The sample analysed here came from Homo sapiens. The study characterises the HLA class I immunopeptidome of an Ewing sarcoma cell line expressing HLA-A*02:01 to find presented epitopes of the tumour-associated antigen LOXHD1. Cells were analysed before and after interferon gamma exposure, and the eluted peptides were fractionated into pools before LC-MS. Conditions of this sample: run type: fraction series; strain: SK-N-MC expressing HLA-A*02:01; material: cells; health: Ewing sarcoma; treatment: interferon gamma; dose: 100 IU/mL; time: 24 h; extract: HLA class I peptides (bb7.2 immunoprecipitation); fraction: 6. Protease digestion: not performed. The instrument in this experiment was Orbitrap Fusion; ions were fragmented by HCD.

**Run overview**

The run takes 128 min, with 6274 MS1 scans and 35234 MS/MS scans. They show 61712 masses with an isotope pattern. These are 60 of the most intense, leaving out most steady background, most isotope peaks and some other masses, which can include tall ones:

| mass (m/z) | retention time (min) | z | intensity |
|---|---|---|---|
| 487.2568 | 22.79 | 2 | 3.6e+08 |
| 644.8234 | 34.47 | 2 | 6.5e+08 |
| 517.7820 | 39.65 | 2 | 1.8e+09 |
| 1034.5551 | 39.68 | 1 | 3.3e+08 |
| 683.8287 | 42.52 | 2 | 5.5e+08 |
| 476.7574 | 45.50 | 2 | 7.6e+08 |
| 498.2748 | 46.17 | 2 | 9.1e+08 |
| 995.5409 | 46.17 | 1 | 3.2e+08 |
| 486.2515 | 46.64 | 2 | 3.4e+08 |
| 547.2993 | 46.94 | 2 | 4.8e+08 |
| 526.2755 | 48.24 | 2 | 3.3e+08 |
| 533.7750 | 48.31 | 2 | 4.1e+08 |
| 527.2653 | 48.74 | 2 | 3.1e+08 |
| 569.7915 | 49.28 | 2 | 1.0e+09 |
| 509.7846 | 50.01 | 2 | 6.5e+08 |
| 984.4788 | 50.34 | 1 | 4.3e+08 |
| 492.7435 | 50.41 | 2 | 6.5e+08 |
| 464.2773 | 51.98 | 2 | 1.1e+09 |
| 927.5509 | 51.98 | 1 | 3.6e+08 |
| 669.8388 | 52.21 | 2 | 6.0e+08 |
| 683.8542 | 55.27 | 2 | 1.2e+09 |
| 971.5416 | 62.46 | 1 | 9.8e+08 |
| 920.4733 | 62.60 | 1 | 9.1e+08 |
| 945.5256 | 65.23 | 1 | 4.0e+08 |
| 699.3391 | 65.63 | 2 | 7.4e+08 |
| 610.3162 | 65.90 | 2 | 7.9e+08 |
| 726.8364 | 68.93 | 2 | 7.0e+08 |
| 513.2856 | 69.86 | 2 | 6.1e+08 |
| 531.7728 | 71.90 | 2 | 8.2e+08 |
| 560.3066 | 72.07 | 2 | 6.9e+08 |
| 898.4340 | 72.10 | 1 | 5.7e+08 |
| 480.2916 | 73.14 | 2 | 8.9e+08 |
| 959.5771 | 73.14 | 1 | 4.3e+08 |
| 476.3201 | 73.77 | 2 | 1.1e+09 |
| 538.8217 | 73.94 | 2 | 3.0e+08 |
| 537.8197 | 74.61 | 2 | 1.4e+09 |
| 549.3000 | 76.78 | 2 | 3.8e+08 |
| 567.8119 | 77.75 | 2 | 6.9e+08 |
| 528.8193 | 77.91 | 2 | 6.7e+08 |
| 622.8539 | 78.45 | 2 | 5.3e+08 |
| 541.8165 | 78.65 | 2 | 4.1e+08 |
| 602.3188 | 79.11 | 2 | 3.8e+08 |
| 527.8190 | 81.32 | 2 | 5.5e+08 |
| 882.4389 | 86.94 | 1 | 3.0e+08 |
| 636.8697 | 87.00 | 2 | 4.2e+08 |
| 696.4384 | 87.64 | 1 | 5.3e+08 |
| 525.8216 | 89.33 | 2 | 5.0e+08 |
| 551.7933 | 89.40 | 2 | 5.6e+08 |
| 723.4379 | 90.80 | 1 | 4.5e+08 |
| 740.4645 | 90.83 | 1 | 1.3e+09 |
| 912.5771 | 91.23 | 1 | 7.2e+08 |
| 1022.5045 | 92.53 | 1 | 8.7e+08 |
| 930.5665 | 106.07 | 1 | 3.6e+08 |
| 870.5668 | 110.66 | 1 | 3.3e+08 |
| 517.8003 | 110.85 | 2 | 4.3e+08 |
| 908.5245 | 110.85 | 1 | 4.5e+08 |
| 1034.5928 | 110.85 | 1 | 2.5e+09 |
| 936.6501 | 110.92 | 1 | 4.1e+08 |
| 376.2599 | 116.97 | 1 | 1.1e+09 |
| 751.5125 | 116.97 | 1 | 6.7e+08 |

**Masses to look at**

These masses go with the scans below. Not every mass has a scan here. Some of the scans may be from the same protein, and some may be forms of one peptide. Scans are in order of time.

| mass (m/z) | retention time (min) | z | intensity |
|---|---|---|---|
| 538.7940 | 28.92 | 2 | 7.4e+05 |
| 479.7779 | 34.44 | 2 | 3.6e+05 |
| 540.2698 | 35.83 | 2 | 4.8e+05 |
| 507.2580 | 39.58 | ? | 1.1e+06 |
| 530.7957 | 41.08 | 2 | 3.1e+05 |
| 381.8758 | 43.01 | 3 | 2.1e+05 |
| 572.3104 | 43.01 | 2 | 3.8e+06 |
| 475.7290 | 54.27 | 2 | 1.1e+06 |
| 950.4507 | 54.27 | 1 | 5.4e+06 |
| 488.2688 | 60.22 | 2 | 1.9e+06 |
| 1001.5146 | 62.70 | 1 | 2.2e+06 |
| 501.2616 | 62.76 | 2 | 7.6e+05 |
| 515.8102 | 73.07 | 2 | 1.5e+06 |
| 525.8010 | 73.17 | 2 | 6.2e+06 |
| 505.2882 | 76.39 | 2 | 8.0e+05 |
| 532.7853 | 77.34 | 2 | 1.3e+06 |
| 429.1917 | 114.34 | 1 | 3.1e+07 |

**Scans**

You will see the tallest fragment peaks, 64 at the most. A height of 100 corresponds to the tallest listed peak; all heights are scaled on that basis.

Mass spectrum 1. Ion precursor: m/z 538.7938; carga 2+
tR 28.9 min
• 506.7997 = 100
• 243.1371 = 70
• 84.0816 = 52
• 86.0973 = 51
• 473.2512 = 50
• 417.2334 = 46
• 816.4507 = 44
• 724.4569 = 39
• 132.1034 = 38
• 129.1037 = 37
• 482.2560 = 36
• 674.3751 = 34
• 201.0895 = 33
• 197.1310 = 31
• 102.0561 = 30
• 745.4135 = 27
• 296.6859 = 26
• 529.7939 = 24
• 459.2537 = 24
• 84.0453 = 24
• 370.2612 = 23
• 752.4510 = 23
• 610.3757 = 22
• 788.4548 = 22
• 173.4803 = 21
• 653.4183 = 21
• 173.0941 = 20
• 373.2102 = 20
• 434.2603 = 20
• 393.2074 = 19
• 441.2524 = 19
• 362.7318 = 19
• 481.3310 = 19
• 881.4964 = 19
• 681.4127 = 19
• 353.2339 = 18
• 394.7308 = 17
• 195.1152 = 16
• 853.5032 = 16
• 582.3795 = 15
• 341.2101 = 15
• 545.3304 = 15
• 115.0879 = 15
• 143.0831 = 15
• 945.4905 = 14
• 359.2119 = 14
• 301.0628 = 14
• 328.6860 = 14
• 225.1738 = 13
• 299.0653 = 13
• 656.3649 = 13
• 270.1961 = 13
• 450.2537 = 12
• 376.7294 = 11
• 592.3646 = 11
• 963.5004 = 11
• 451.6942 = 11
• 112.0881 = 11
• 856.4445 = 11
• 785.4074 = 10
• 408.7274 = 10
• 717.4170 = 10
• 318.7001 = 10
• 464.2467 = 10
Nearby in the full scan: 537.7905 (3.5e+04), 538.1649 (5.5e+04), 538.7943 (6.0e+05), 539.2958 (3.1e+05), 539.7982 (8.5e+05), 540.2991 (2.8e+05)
Top candidate: RLM[Oxidation]KEAAEL 99%
Fragment matches: {"506.7997": "p-64^2", "243.1371": "y2-18", "84.0816": "imm. K-17", "86.0973": "imm. L/I", "473.2512": "b8^2", "417.2334": "b3", "816.4507": "b7", "132.1034": "y1", "674.3751": "b5", "102.0561": "imm. E", "745.4135": "b6", "529.7939": "p-18^2", "84.0453": "imm. E-18", "752.4510": "b7-64", "610.3757": "b5-64", "788.4548": "a7", "373.2102": "b6^2", "481.3310": "b4-64", "881.4964": "b8-64", "681.4127": "b6-64", "353.2339": "b3-64", "545.3304": "b4", "945.4905": "b8", "328.6860": "b5-18^2", "656.3649": "b5-18", "270.1961": "b2", "112.0881": "imm. R-17", "408.7274": "b7^2", "717.4170": "a6", "464.2467": "b8-18^2"}

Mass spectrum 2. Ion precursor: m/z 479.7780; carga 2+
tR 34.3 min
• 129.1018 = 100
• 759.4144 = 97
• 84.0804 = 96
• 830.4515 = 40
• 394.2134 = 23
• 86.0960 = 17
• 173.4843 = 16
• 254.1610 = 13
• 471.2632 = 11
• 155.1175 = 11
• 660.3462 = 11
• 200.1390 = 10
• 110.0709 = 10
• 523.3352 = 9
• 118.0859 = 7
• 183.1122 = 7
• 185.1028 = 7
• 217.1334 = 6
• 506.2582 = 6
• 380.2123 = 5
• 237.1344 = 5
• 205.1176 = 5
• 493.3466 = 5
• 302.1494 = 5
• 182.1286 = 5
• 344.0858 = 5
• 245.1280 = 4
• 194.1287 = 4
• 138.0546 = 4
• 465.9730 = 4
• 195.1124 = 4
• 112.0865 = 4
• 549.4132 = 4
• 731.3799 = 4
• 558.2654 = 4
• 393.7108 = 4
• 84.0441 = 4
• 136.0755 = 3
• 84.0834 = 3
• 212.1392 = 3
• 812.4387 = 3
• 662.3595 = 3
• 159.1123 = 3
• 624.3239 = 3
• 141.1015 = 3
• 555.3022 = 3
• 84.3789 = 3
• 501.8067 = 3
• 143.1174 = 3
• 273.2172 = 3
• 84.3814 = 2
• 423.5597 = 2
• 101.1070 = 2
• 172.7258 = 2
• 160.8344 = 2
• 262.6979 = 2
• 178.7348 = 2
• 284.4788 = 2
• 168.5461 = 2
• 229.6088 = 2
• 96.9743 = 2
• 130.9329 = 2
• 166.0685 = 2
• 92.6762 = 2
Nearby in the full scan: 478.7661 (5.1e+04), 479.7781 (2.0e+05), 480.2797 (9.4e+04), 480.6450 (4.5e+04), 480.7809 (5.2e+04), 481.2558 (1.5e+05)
Top candidate: KAPRPFGSV 98%
Fragment matches: {"759.4144": "y7", "84.0804": "imm. K-17", "830.4515": "y8", "471.2632": "p-17^2", "200.1390": "b2", "118.0859": "y1", "183.1122": "b2-17", "506.2582": "y5", "380.2123": "y7^2", "205.1176": "y2", "302.1494": "int. PFG", "182.1286": "b2-18", "112.0865": "imm. R-17", "812.4387": "y8-18", "662.3595": "y6", "555.3022": "int. PRPFG", "101.1070": "a1"}

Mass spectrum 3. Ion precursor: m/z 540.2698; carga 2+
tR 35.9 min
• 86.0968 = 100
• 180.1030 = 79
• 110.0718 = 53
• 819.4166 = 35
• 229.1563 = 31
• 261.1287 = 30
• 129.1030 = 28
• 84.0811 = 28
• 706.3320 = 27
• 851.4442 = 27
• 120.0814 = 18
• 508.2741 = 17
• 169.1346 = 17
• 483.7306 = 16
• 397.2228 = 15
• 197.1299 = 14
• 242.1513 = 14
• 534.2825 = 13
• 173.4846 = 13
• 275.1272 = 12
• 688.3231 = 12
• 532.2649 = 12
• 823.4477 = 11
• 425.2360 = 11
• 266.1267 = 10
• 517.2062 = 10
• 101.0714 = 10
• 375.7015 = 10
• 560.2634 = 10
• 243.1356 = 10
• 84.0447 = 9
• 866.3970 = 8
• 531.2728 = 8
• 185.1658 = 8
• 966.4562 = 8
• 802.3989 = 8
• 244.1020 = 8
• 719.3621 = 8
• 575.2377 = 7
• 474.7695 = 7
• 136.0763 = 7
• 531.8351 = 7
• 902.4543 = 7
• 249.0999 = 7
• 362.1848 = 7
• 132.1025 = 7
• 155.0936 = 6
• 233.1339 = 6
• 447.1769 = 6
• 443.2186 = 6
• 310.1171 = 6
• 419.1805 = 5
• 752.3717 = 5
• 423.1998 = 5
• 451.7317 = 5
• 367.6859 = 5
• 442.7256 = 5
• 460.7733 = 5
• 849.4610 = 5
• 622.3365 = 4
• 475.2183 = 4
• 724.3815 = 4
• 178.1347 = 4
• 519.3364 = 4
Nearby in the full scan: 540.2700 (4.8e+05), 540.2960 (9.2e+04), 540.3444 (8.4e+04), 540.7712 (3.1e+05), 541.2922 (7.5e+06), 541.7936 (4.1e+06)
Top candidate: IM[Oxidation]IGDHHQL 99%
Fragment matches: {"86.0968": "imm. L/I", "110.0718": "imm. H", "819.4166": "y7", "261.1287": "b2", "706.3320": "y6", "508.2741": "p-64^2", "483.7306": "y8^2", "397.2228": "y3", "197.1299": "b2-64", "242.1513": "y2-18", "534.2825": "y4", "688.3231": "y6-18", "101.0714": "imm. Q", "243.1356": "y2-17", "84.0447": "imm. Q-17", "531.2728": "p-18^2", "966.4562": "y8", "902.4543": "y8-64", "132.1025": "y1", "233.1339": "a2", "447.1769": "int. GDHH", "310.1171": "int. GDH", "423.1998": "int. IGDH", "451.7317": "y8-64^2", "475.2183": "y8-17^2"}

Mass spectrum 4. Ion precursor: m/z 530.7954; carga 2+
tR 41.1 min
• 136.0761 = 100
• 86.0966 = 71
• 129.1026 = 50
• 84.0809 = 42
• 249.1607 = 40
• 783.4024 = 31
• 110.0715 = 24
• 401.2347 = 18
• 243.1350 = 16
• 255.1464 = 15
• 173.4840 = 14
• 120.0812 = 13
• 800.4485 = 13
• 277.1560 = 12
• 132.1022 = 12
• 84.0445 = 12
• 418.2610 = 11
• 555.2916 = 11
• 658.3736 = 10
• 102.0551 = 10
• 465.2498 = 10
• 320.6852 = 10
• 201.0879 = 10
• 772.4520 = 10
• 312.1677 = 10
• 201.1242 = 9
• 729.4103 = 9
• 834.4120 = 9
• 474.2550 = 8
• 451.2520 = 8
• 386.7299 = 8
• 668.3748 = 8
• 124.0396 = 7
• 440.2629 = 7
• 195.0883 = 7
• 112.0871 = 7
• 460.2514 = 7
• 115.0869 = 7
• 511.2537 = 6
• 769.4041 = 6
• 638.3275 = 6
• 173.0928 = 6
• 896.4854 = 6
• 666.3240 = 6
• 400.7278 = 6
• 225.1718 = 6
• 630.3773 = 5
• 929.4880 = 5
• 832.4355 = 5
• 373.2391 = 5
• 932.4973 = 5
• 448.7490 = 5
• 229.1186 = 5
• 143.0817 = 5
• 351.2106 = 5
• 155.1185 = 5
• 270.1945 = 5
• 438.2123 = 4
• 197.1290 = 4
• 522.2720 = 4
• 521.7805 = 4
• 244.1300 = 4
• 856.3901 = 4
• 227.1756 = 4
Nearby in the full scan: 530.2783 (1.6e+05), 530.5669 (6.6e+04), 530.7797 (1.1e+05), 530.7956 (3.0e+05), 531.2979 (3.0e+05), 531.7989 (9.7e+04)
Relative to scan 1, the neutral mass is about 16.00 Da lighter. The peaks in common include that scan's b2 and y1. Shifted by that mass, divided by the ion's charge: scan 1's b3 to 401.2347, b5 to 658.3736, b6 to 729.4103, b7 to 800.4485, b7^2 to 400.7278.
Top candidate: RLMKEAAEL 99%
Fragment matches: {"86.0966": "imm. L/I", "84.0809": "imm. K-17", "401.2347": "b3", "243.1350": "y2-18", "800.4485": "b7", "132.1022": "y1", "84.0445": "imm. E-18", "658.3736": "b5", "102.0551": "imm. E", "465.2498": "b8^2", "320.6852": "b5-18^2", "772.4520": "a7", "729.4103": "b6", "112.0871": "imm. R-17", "400.7278": "b7^2", "630.3773": "a5", "929.4880": "b8", "373.2391": "a3", "270.1945": "b2"}
Probable co-eluting peptide: YLDIDKGHV [z=2] - y2 255.1464, b2 277.1560, y3 312.1677, y4 440.2629, y5 555.2916, y6 668.3748, y7 783.4024, y8 896.4854

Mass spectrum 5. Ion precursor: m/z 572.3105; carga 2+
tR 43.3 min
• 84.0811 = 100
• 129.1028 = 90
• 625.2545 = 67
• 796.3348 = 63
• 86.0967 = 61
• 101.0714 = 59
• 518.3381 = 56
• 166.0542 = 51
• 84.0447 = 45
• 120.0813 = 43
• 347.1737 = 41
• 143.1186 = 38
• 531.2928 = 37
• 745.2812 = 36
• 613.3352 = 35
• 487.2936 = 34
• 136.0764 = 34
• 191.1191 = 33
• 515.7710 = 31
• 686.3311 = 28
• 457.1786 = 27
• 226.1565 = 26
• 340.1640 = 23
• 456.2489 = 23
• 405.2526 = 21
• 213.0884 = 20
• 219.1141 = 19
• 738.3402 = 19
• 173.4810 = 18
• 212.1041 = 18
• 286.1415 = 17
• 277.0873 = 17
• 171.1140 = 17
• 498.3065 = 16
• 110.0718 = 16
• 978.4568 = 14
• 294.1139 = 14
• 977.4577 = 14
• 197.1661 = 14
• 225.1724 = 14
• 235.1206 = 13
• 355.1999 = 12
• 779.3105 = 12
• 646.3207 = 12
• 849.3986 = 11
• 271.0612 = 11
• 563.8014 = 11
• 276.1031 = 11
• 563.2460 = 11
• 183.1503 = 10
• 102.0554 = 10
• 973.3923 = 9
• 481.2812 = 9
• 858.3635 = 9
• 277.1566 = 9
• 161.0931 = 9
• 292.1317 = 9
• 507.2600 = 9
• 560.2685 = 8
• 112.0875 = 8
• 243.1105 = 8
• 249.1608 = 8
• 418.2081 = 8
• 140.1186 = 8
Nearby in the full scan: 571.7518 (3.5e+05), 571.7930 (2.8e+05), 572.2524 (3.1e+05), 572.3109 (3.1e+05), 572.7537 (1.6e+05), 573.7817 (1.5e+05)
Top candidate: RLLDDNREL 85%
Fragment matches: {"86.0967": "imm. L/I", "84.0447": "imm. E-18", "531.2928": "y4", "613.3352": "b5", "498.3065": "b4", "646.3207": "y5", "563.8014": "p-17^2", "102.0554": "imm. E", "481.2812": "b4-17", "112.0875": "imm. R-17"}

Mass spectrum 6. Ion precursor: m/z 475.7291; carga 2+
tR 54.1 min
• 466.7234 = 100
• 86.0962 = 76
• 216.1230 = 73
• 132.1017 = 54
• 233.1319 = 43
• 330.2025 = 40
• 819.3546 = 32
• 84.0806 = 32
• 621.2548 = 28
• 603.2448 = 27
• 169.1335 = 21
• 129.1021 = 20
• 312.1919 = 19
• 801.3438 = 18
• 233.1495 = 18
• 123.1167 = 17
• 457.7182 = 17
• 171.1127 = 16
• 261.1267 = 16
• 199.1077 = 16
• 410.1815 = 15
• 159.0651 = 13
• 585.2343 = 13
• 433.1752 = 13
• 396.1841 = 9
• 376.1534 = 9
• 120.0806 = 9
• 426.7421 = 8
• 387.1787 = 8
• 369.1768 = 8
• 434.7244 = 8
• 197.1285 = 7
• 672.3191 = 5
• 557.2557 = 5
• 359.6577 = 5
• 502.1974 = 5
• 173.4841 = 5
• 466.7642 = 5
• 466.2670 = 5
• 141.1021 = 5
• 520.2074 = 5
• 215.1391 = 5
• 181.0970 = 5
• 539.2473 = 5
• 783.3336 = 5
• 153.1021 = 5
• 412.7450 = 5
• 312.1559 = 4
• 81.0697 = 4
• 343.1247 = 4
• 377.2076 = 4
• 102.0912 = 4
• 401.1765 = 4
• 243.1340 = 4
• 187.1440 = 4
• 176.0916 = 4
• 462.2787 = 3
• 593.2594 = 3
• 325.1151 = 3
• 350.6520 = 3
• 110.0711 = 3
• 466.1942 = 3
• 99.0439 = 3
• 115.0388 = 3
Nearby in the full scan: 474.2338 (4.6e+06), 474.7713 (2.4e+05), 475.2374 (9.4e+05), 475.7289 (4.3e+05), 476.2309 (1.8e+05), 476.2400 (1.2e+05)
Top candidate: M[Oxidation]IDGSTPTI 99%
Fragment matches: {"466.7234": "p-18^2", "86.0962": "imm. L/I", "132.1017": "y1", "233.1319": "a2", "330.2025": "y3", "819.3546": "b8", "621.2548": "b6", "603.2448": "b6-18", "312.1919": "y3-18", "801.3438": "b8-18", "233.1495": "y2", "171.1127": "int. TP-28", "261.1267": "b2", "199.1077": "int. TP", "433.1752": "b4", "376.1534": "b3", "369.1768": "b4-64", "197.1285": "b2-64", "672.3191": "y7-18", "557.2557": "b6-64", "502.1974": "b5-18", "520.2074": "b5", "215.1391": "y2-18", "181.0970": "int. TP-18", "312.1559": "b3-64", "593.2594": "a6"}

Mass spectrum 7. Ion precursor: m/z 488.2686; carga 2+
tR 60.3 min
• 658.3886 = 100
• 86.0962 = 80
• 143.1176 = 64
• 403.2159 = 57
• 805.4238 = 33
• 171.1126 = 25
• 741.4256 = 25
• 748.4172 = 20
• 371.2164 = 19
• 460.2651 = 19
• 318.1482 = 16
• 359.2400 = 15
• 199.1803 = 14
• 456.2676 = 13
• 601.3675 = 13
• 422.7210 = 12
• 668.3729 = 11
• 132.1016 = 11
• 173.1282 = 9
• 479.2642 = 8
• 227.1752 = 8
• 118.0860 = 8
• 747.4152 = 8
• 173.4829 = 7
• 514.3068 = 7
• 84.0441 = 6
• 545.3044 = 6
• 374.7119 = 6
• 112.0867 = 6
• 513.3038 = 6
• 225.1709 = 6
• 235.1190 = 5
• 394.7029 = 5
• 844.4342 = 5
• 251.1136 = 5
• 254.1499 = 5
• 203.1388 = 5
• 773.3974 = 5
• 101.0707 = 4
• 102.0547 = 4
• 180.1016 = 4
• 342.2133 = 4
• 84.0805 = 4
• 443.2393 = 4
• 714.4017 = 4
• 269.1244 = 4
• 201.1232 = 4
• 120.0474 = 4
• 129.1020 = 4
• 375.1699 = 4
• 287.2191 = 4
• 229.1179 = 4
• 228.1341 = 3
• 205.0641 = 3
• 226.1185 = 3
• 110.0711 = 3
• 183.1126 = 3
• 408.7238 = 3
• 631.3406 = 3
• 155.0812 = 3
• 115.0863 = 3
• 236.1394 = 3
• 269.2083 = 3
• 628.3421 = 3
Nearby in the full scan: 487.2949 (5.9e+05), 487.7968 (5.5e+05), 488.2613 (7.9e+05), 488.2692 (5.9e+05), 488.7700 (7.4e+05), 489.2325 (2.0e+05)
Top candidate: GLM[Oxidation]GLERAL 99%
Fragment matches: {"658.3886": "y6", "86.0962": "imm. L/I", "143.1176": "a2", "403.2159": "y7^2", "805.4238": "y7", "171.1126": "b2", "741.4256": "y7-64", "371.2164": "y7-64^2", "318.1482": "b3", "359.2400": "y3", "456.2676": "p-64^2", "601.3675": "y5", "422.7210": "b8^2", "132.1016": "y1", "479.2642": "p-18^2", "84.0441": "imm. E-18", "112.0867": "imm. R-17", "394.7029": "y7-17^2", "844.4342": "b8", "254.1499": "b3-64", "203.1388": "y2", "773.3974": "b7", "102.0547": "imm. E", "342.2133": "y3-17", "375.1699": "b4", "205.0641": "int. M[Oxidation]G"}

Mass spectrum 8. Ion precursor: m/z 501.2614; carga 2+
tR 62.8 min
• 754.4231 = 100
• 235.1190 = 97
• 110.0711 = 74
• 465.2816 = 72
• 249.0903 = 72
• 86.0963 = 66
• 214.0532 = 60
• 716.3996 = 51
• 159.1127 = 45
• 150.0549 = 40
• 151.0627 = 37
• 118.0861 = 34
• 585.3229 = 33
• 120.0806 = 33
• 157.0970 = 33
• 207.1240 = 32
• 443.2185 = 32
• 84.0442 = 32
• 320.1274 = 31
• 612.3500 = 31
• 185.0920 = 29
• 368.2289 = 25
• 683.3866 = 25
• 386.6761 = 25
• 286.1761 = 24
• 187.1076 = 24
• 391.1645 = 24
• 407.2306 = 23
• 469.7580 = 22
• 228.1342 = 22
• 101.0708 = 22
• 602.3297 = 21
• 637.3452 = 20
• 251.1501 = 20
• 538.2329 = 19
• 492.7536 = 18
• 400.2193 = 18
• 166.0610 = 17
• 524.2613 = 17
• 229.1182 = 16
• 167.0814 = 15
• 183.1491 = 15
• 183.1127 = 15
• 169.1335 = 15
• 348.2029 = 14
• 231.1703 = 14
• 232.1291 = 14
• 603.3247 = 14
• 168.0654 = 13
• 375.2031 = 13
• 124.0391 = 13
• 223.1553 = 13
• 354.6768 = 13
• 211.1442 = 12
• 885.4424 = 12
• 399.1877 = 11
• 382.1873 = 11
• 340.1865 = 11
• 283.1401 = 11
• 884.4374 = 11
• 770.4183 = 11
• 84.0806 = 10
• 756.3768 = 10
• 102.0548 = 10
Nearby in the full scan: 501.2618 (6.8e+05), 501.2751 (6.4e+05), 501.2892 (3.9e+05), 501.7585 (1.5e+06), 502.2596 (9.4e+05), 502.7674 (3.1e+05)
Top candidate: SVTEPLEQV 95%
Fragment matches: {"86.0963": "imm. L/I", "159.1127": "a2", "118.0861": "y1", "585.3229": "y5", "84.0442": "imm. E-18", "187.1076": "b2", "228.1342": "y2-18", "101.0708": "imm. Q", "229.1182": "y2-17", "885.4424": "b8+i", "399.1877": "b4-18", "884.4374": "b8", "756.3768": "b7", "102.0548": "imm. E"}
Probable co-eluting peptide: TM[Oxidation]AAFPHLV [z=2] - y2 231.1703, b2 249.0903, b3 320.1274, y3 368.2289, b4 391.1645, y4 465.2816, b5 538.2329, y5 612.3500, y6 683.3866, y7 754.4231

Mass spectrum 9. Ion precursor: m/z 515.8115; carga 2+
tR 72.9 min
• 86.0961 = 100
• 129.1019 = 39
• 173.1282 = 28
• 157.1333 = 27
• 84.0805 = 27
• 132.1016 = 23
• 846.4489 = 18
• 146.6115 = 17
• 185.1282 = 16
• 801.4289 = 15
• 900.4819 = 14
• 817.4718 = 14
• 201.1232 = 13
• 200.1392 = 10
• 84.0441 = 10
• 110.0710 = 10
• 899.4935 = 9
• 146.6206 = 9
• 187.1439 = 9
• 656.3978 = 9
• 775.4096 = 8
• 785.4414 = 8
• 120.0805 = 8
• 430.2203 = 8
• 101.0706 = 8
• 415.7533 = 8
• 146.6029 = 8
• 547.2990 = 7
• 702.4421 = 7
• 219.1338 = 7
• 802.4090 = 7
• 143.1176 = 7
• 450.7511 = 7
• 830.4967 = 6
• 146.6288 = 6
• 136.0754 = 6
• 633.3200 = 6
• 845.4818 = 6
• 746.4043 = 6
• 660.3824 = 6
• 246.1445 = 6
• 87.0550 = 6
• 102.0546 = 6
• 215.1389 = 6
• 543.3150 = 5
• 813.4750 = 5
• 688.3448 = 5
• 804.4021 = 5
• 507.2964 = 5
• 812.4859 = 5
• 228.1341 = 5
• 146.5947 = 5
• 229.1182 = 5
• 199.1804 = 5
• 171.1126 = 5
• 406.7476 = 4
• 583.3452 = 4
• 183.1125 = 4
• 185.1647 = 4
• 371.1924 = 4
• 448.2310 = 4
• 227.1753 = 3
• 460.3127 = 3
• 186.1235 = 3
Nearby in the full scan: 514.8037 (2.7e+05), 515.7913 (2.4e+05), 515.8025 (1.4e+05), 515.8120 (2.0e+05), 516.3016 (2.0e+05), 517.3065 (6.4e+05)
Top candidate: SLQEIKISL 80%
Fragment matches: {"86.0961": "imm. L/I", "173.1282": "a2", "84.0805": "imm. K-17", "132.1016": "y1", "201.1232": "b2", "84.0441": "imm. E-18", "101.0706": "imm. Q", "415.7533": "y7^2", "702.4421": "y6", "219.1338": "y2", "830.4967": "y7", "102.0546": "imm. E", "813.4750": "y7-17", "507.2964": "p-17^2", "812.4859": "b7", "406.7476": "b7^2", "183.1125": "b2-18", "371.1924": "int. LQE", "460.3127": "y4"}

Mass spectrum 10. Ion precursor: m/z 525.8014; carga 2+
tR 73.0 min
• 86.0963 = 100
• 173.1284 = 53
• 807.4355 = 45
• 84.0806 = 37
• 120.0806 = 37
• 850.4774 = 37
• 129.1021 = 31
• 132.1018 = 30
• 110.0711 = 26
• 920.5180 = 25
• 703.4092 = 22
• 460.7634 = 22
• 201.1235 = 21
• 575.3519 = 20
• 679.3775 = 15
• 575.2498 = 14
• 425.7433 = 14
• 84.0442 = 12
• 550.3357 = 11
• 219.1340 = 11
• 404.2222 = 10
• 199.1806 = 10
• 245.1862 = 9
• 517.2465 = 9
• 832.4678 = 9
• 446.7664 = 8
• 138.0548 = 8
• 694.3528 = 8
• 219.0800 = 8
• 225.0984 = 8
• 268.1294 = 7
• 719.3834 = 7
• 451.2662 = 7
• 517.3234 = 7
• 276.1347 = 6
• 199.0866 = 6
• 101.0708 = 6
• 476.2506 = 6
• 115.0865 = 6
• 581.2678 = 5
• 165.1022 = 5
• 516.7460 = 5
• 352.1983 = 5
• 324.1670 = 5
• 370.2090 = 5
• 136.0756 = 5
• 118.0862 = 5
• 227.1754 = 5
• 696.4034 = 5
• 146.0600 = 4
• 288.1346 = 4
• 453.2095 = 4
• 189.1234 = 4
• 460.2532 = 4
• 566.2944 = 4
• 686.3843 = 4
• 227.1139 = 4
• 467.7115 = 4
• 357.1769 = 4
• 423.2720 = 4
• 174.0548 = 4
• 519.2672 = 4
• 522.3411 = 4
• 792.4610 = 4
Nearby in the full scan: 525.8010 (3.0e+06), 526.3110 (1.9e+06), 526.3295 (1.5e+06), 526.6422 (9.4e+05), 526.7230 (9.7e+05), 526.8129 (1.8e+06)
Top candidate: SLFQSRISL 99%
Fragment matches: {"86.0963": "imm. L/I", "173.1284": "a2", "120.0806": "imm. F", "850.4774": "y7", "132.1018": "y1", "703.4092": "y6", "201.1235": "b2", "575.3519": "y5", "425.7433": "y7^2", "84.0442": "imm. Q-17", "219.1340": "y2", "832.4678": "b7", "719.3834": "b6", "276.1347": "int. FQ", "101.0708": "imm. Q", "476.2506": "b4", "460.2532": "b8^2", "686.3843": "y6-17", "519.2672": "int. FQSR"}

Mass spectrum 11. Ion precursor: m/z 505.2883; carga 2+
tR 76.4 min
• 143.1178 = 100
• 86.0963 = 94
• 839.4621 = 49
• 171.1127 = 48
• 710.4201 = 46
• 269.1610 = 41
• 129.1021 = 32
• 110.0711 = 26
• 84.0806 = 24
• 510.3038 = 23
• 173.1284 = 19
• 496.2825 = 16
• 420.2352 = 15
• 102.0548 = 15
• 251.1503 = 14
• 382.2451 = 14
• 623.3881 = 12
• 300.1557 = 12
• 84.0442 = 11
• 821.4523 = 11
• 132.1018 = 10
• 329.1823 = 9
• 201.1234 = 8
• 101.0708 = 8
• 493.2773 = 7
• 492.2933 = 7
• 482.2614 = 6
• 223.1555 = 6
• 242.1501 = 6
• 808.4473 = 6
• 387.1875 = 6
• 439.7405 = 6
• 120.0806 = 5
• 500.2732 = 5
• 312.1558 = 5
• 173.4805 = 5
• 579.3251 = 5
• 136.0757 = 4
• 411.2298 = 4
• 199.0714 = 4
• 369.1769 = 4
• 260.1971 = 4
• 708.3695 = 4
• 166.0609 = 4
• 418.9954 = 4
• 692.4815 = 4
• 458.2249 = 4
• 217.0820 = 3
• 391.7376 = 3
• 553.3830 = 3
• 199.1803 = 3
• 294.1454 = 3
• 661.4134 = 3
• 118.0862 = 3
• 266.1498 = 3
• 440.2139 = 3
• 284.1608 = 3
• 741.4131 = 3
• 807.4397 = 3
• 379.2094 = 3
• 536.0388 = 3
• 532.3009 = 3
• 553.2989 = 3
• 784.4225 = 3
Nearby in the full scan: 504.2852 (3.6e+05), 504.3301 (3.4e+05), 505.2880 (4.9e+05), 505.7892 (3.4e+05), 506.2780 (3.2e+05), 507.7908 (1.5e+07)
Top candidate: GLESIQIHL 99%
Fragment matches: {"143.1178": "a2", "86.0963": "imm. L/I", "839.4621": "y7", "171.1127": "b2", "710.4201": "y6", "269.1610": "y2", "110.0711": "imm. H", "510.3038": "y4", "173.1284": "int. SI-28", "496.2825": "p-18^2", "420.2352": "y7^2", "102.0548": "imm. E", "251.1503": "y2-18", "382.2451": "y3", "623.3881": "y5", "300.1557": "b3", "84.0442": "imm. E-18", "821.4523": "y7-18", "132.1018": "y1", "329.1823": "int. SIQ", "201.1234": "int. SI", "101.0708": "imm. Q", "493.2773": "y4-17", "492.2933": "y4-18", "482.2614": "b5-18", "242.1501": "int. IQ", "387.1875": "b4", "439.7405": "b8^2", "500.2732": "b5", "411.2298": "y7-18^2", "199.0714": "int. ES-18", "369.1769": "b4-18", "458.2249": "int. ESIQ", "217.0820": "int. ES", "741.4131": "b7", "379.2094": "int. QIH"}

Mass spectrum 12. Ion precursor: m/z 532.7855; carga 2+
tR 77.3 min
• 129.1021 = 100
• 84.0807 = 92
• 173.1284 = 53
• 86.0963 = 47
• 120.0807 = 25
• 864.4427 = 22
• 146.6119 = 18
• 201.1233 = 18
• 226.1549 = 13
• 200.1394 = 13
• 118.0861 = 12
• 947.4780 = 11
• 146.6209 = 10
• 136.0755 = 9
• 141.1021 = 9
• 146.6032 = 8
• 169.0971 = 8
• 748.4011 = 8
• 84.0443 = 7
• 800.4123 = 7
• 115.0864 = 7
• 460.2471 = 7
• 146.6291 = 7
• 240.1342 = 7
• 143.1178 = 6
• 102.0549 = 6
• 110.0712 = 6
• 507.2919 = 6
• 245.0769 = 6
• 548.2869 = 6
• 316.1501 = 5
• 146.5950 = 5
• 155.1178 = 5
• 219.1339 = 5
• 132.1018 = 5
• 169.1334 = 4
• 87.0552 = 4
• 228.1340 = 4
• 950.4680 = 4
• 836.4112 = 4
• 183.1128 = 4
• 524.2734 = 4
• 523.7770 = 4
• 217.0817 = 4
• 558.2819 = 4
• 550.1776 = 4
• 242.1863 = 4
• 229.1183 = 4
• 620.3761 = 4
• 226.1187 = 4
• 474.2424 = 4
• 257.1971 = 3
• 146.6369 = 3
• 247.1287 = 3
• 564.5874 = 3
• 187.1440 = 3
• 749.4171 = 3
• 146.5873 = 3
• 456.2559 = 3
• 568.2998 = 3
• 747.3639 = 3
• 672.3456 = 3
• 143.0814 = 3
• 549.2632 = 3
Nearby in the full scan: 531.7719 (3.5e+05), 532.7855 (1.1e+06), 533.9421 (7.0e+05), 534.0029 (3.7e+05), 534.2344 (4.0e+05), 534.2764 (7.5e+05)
Top candidate: SLDELKNFV 99%
Fragment matches: {"84.0807": "imm. K-17", "173.1284": "a2", "86.0963": "imm. L/I", "120.0807": "imm. F", "864.4427": "y7", "201.1233": "b2", "118.0861": "y1", "947.4780": "b8", "84.0443": "imm. E-18", "800.4123": "b7", "102.0549": "imm. E", "507.2919": "y4", "316.1501": "b3", "87.0552": "imm. N", "183.1128": "b2-18", "524.2734": "p-17^2", "523.7770": "p-18^2", "558.2819": "b5", "620.3761": "y5", "474.2424": "b8^2", "749.4171": "y6"}

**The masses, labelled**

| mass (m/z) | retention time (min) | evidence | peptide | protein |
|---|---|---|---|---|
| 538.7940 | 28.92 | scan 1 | RLM[Oxidation]KEAAEL | UBE2J1 |
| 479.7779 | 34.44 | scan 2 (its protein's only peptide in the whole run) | KAPRPFGSV | PDLIM5 (rests on one peptide) |
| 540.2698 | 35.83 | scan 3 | IM[Oxidation]IGDHHQL | AQR |
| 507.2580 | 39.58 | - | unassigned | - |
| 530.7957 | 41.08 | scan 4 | RLMKEAAEL | UBE2J1 |
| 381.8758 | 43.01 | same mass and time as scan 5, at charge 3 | RLLDDNREL | MDN1 |
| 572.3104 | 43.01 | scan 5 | RLLDDNREL | MDN1 |
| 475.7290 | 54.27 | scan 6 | M[Oxidation]IDGSTPTI | MDN1 |
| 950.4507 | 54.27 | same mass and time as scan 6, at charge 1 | M[Oxidation]IDGSTPTI | MDN1 |
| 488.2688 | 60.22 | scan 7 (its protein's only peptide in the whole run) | GLM[Oxidation]GLERAL | ABCB6 (rests on one peptide) |
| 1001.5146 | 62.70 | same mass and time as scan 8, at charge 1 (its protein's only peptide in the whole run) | SVTEPLEQV | AKAP12 (rests on one peptide) |
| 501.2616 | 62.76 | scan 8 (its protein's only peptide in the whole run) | SVTEPLEQV | AKAP12 (rests on one peptide) |
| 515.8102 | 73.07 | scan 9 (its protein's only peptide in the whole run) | SLQEIKISL (uncertain) | RABEP1, if the peptide is right (rests on one peptide) |
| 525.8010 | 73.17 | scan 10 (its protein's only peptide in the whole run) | SLFQSRISL | FCHSD2 (rests on one peptide) |
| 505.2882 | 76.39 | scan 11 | GLESIQIHL | MDN1 |
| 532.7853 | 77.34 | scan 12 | SLDELKNFV | MDN1 |
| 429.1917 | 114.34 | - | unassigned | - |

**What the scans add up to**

- Scans 5, 6, 11 and 12: 4 peptides of Midasin (MDN1, Q9NU22). These scans cover residues 1166-1174, 2272-2280, 2549-2557 and 2878-2886 of its 5596 residues.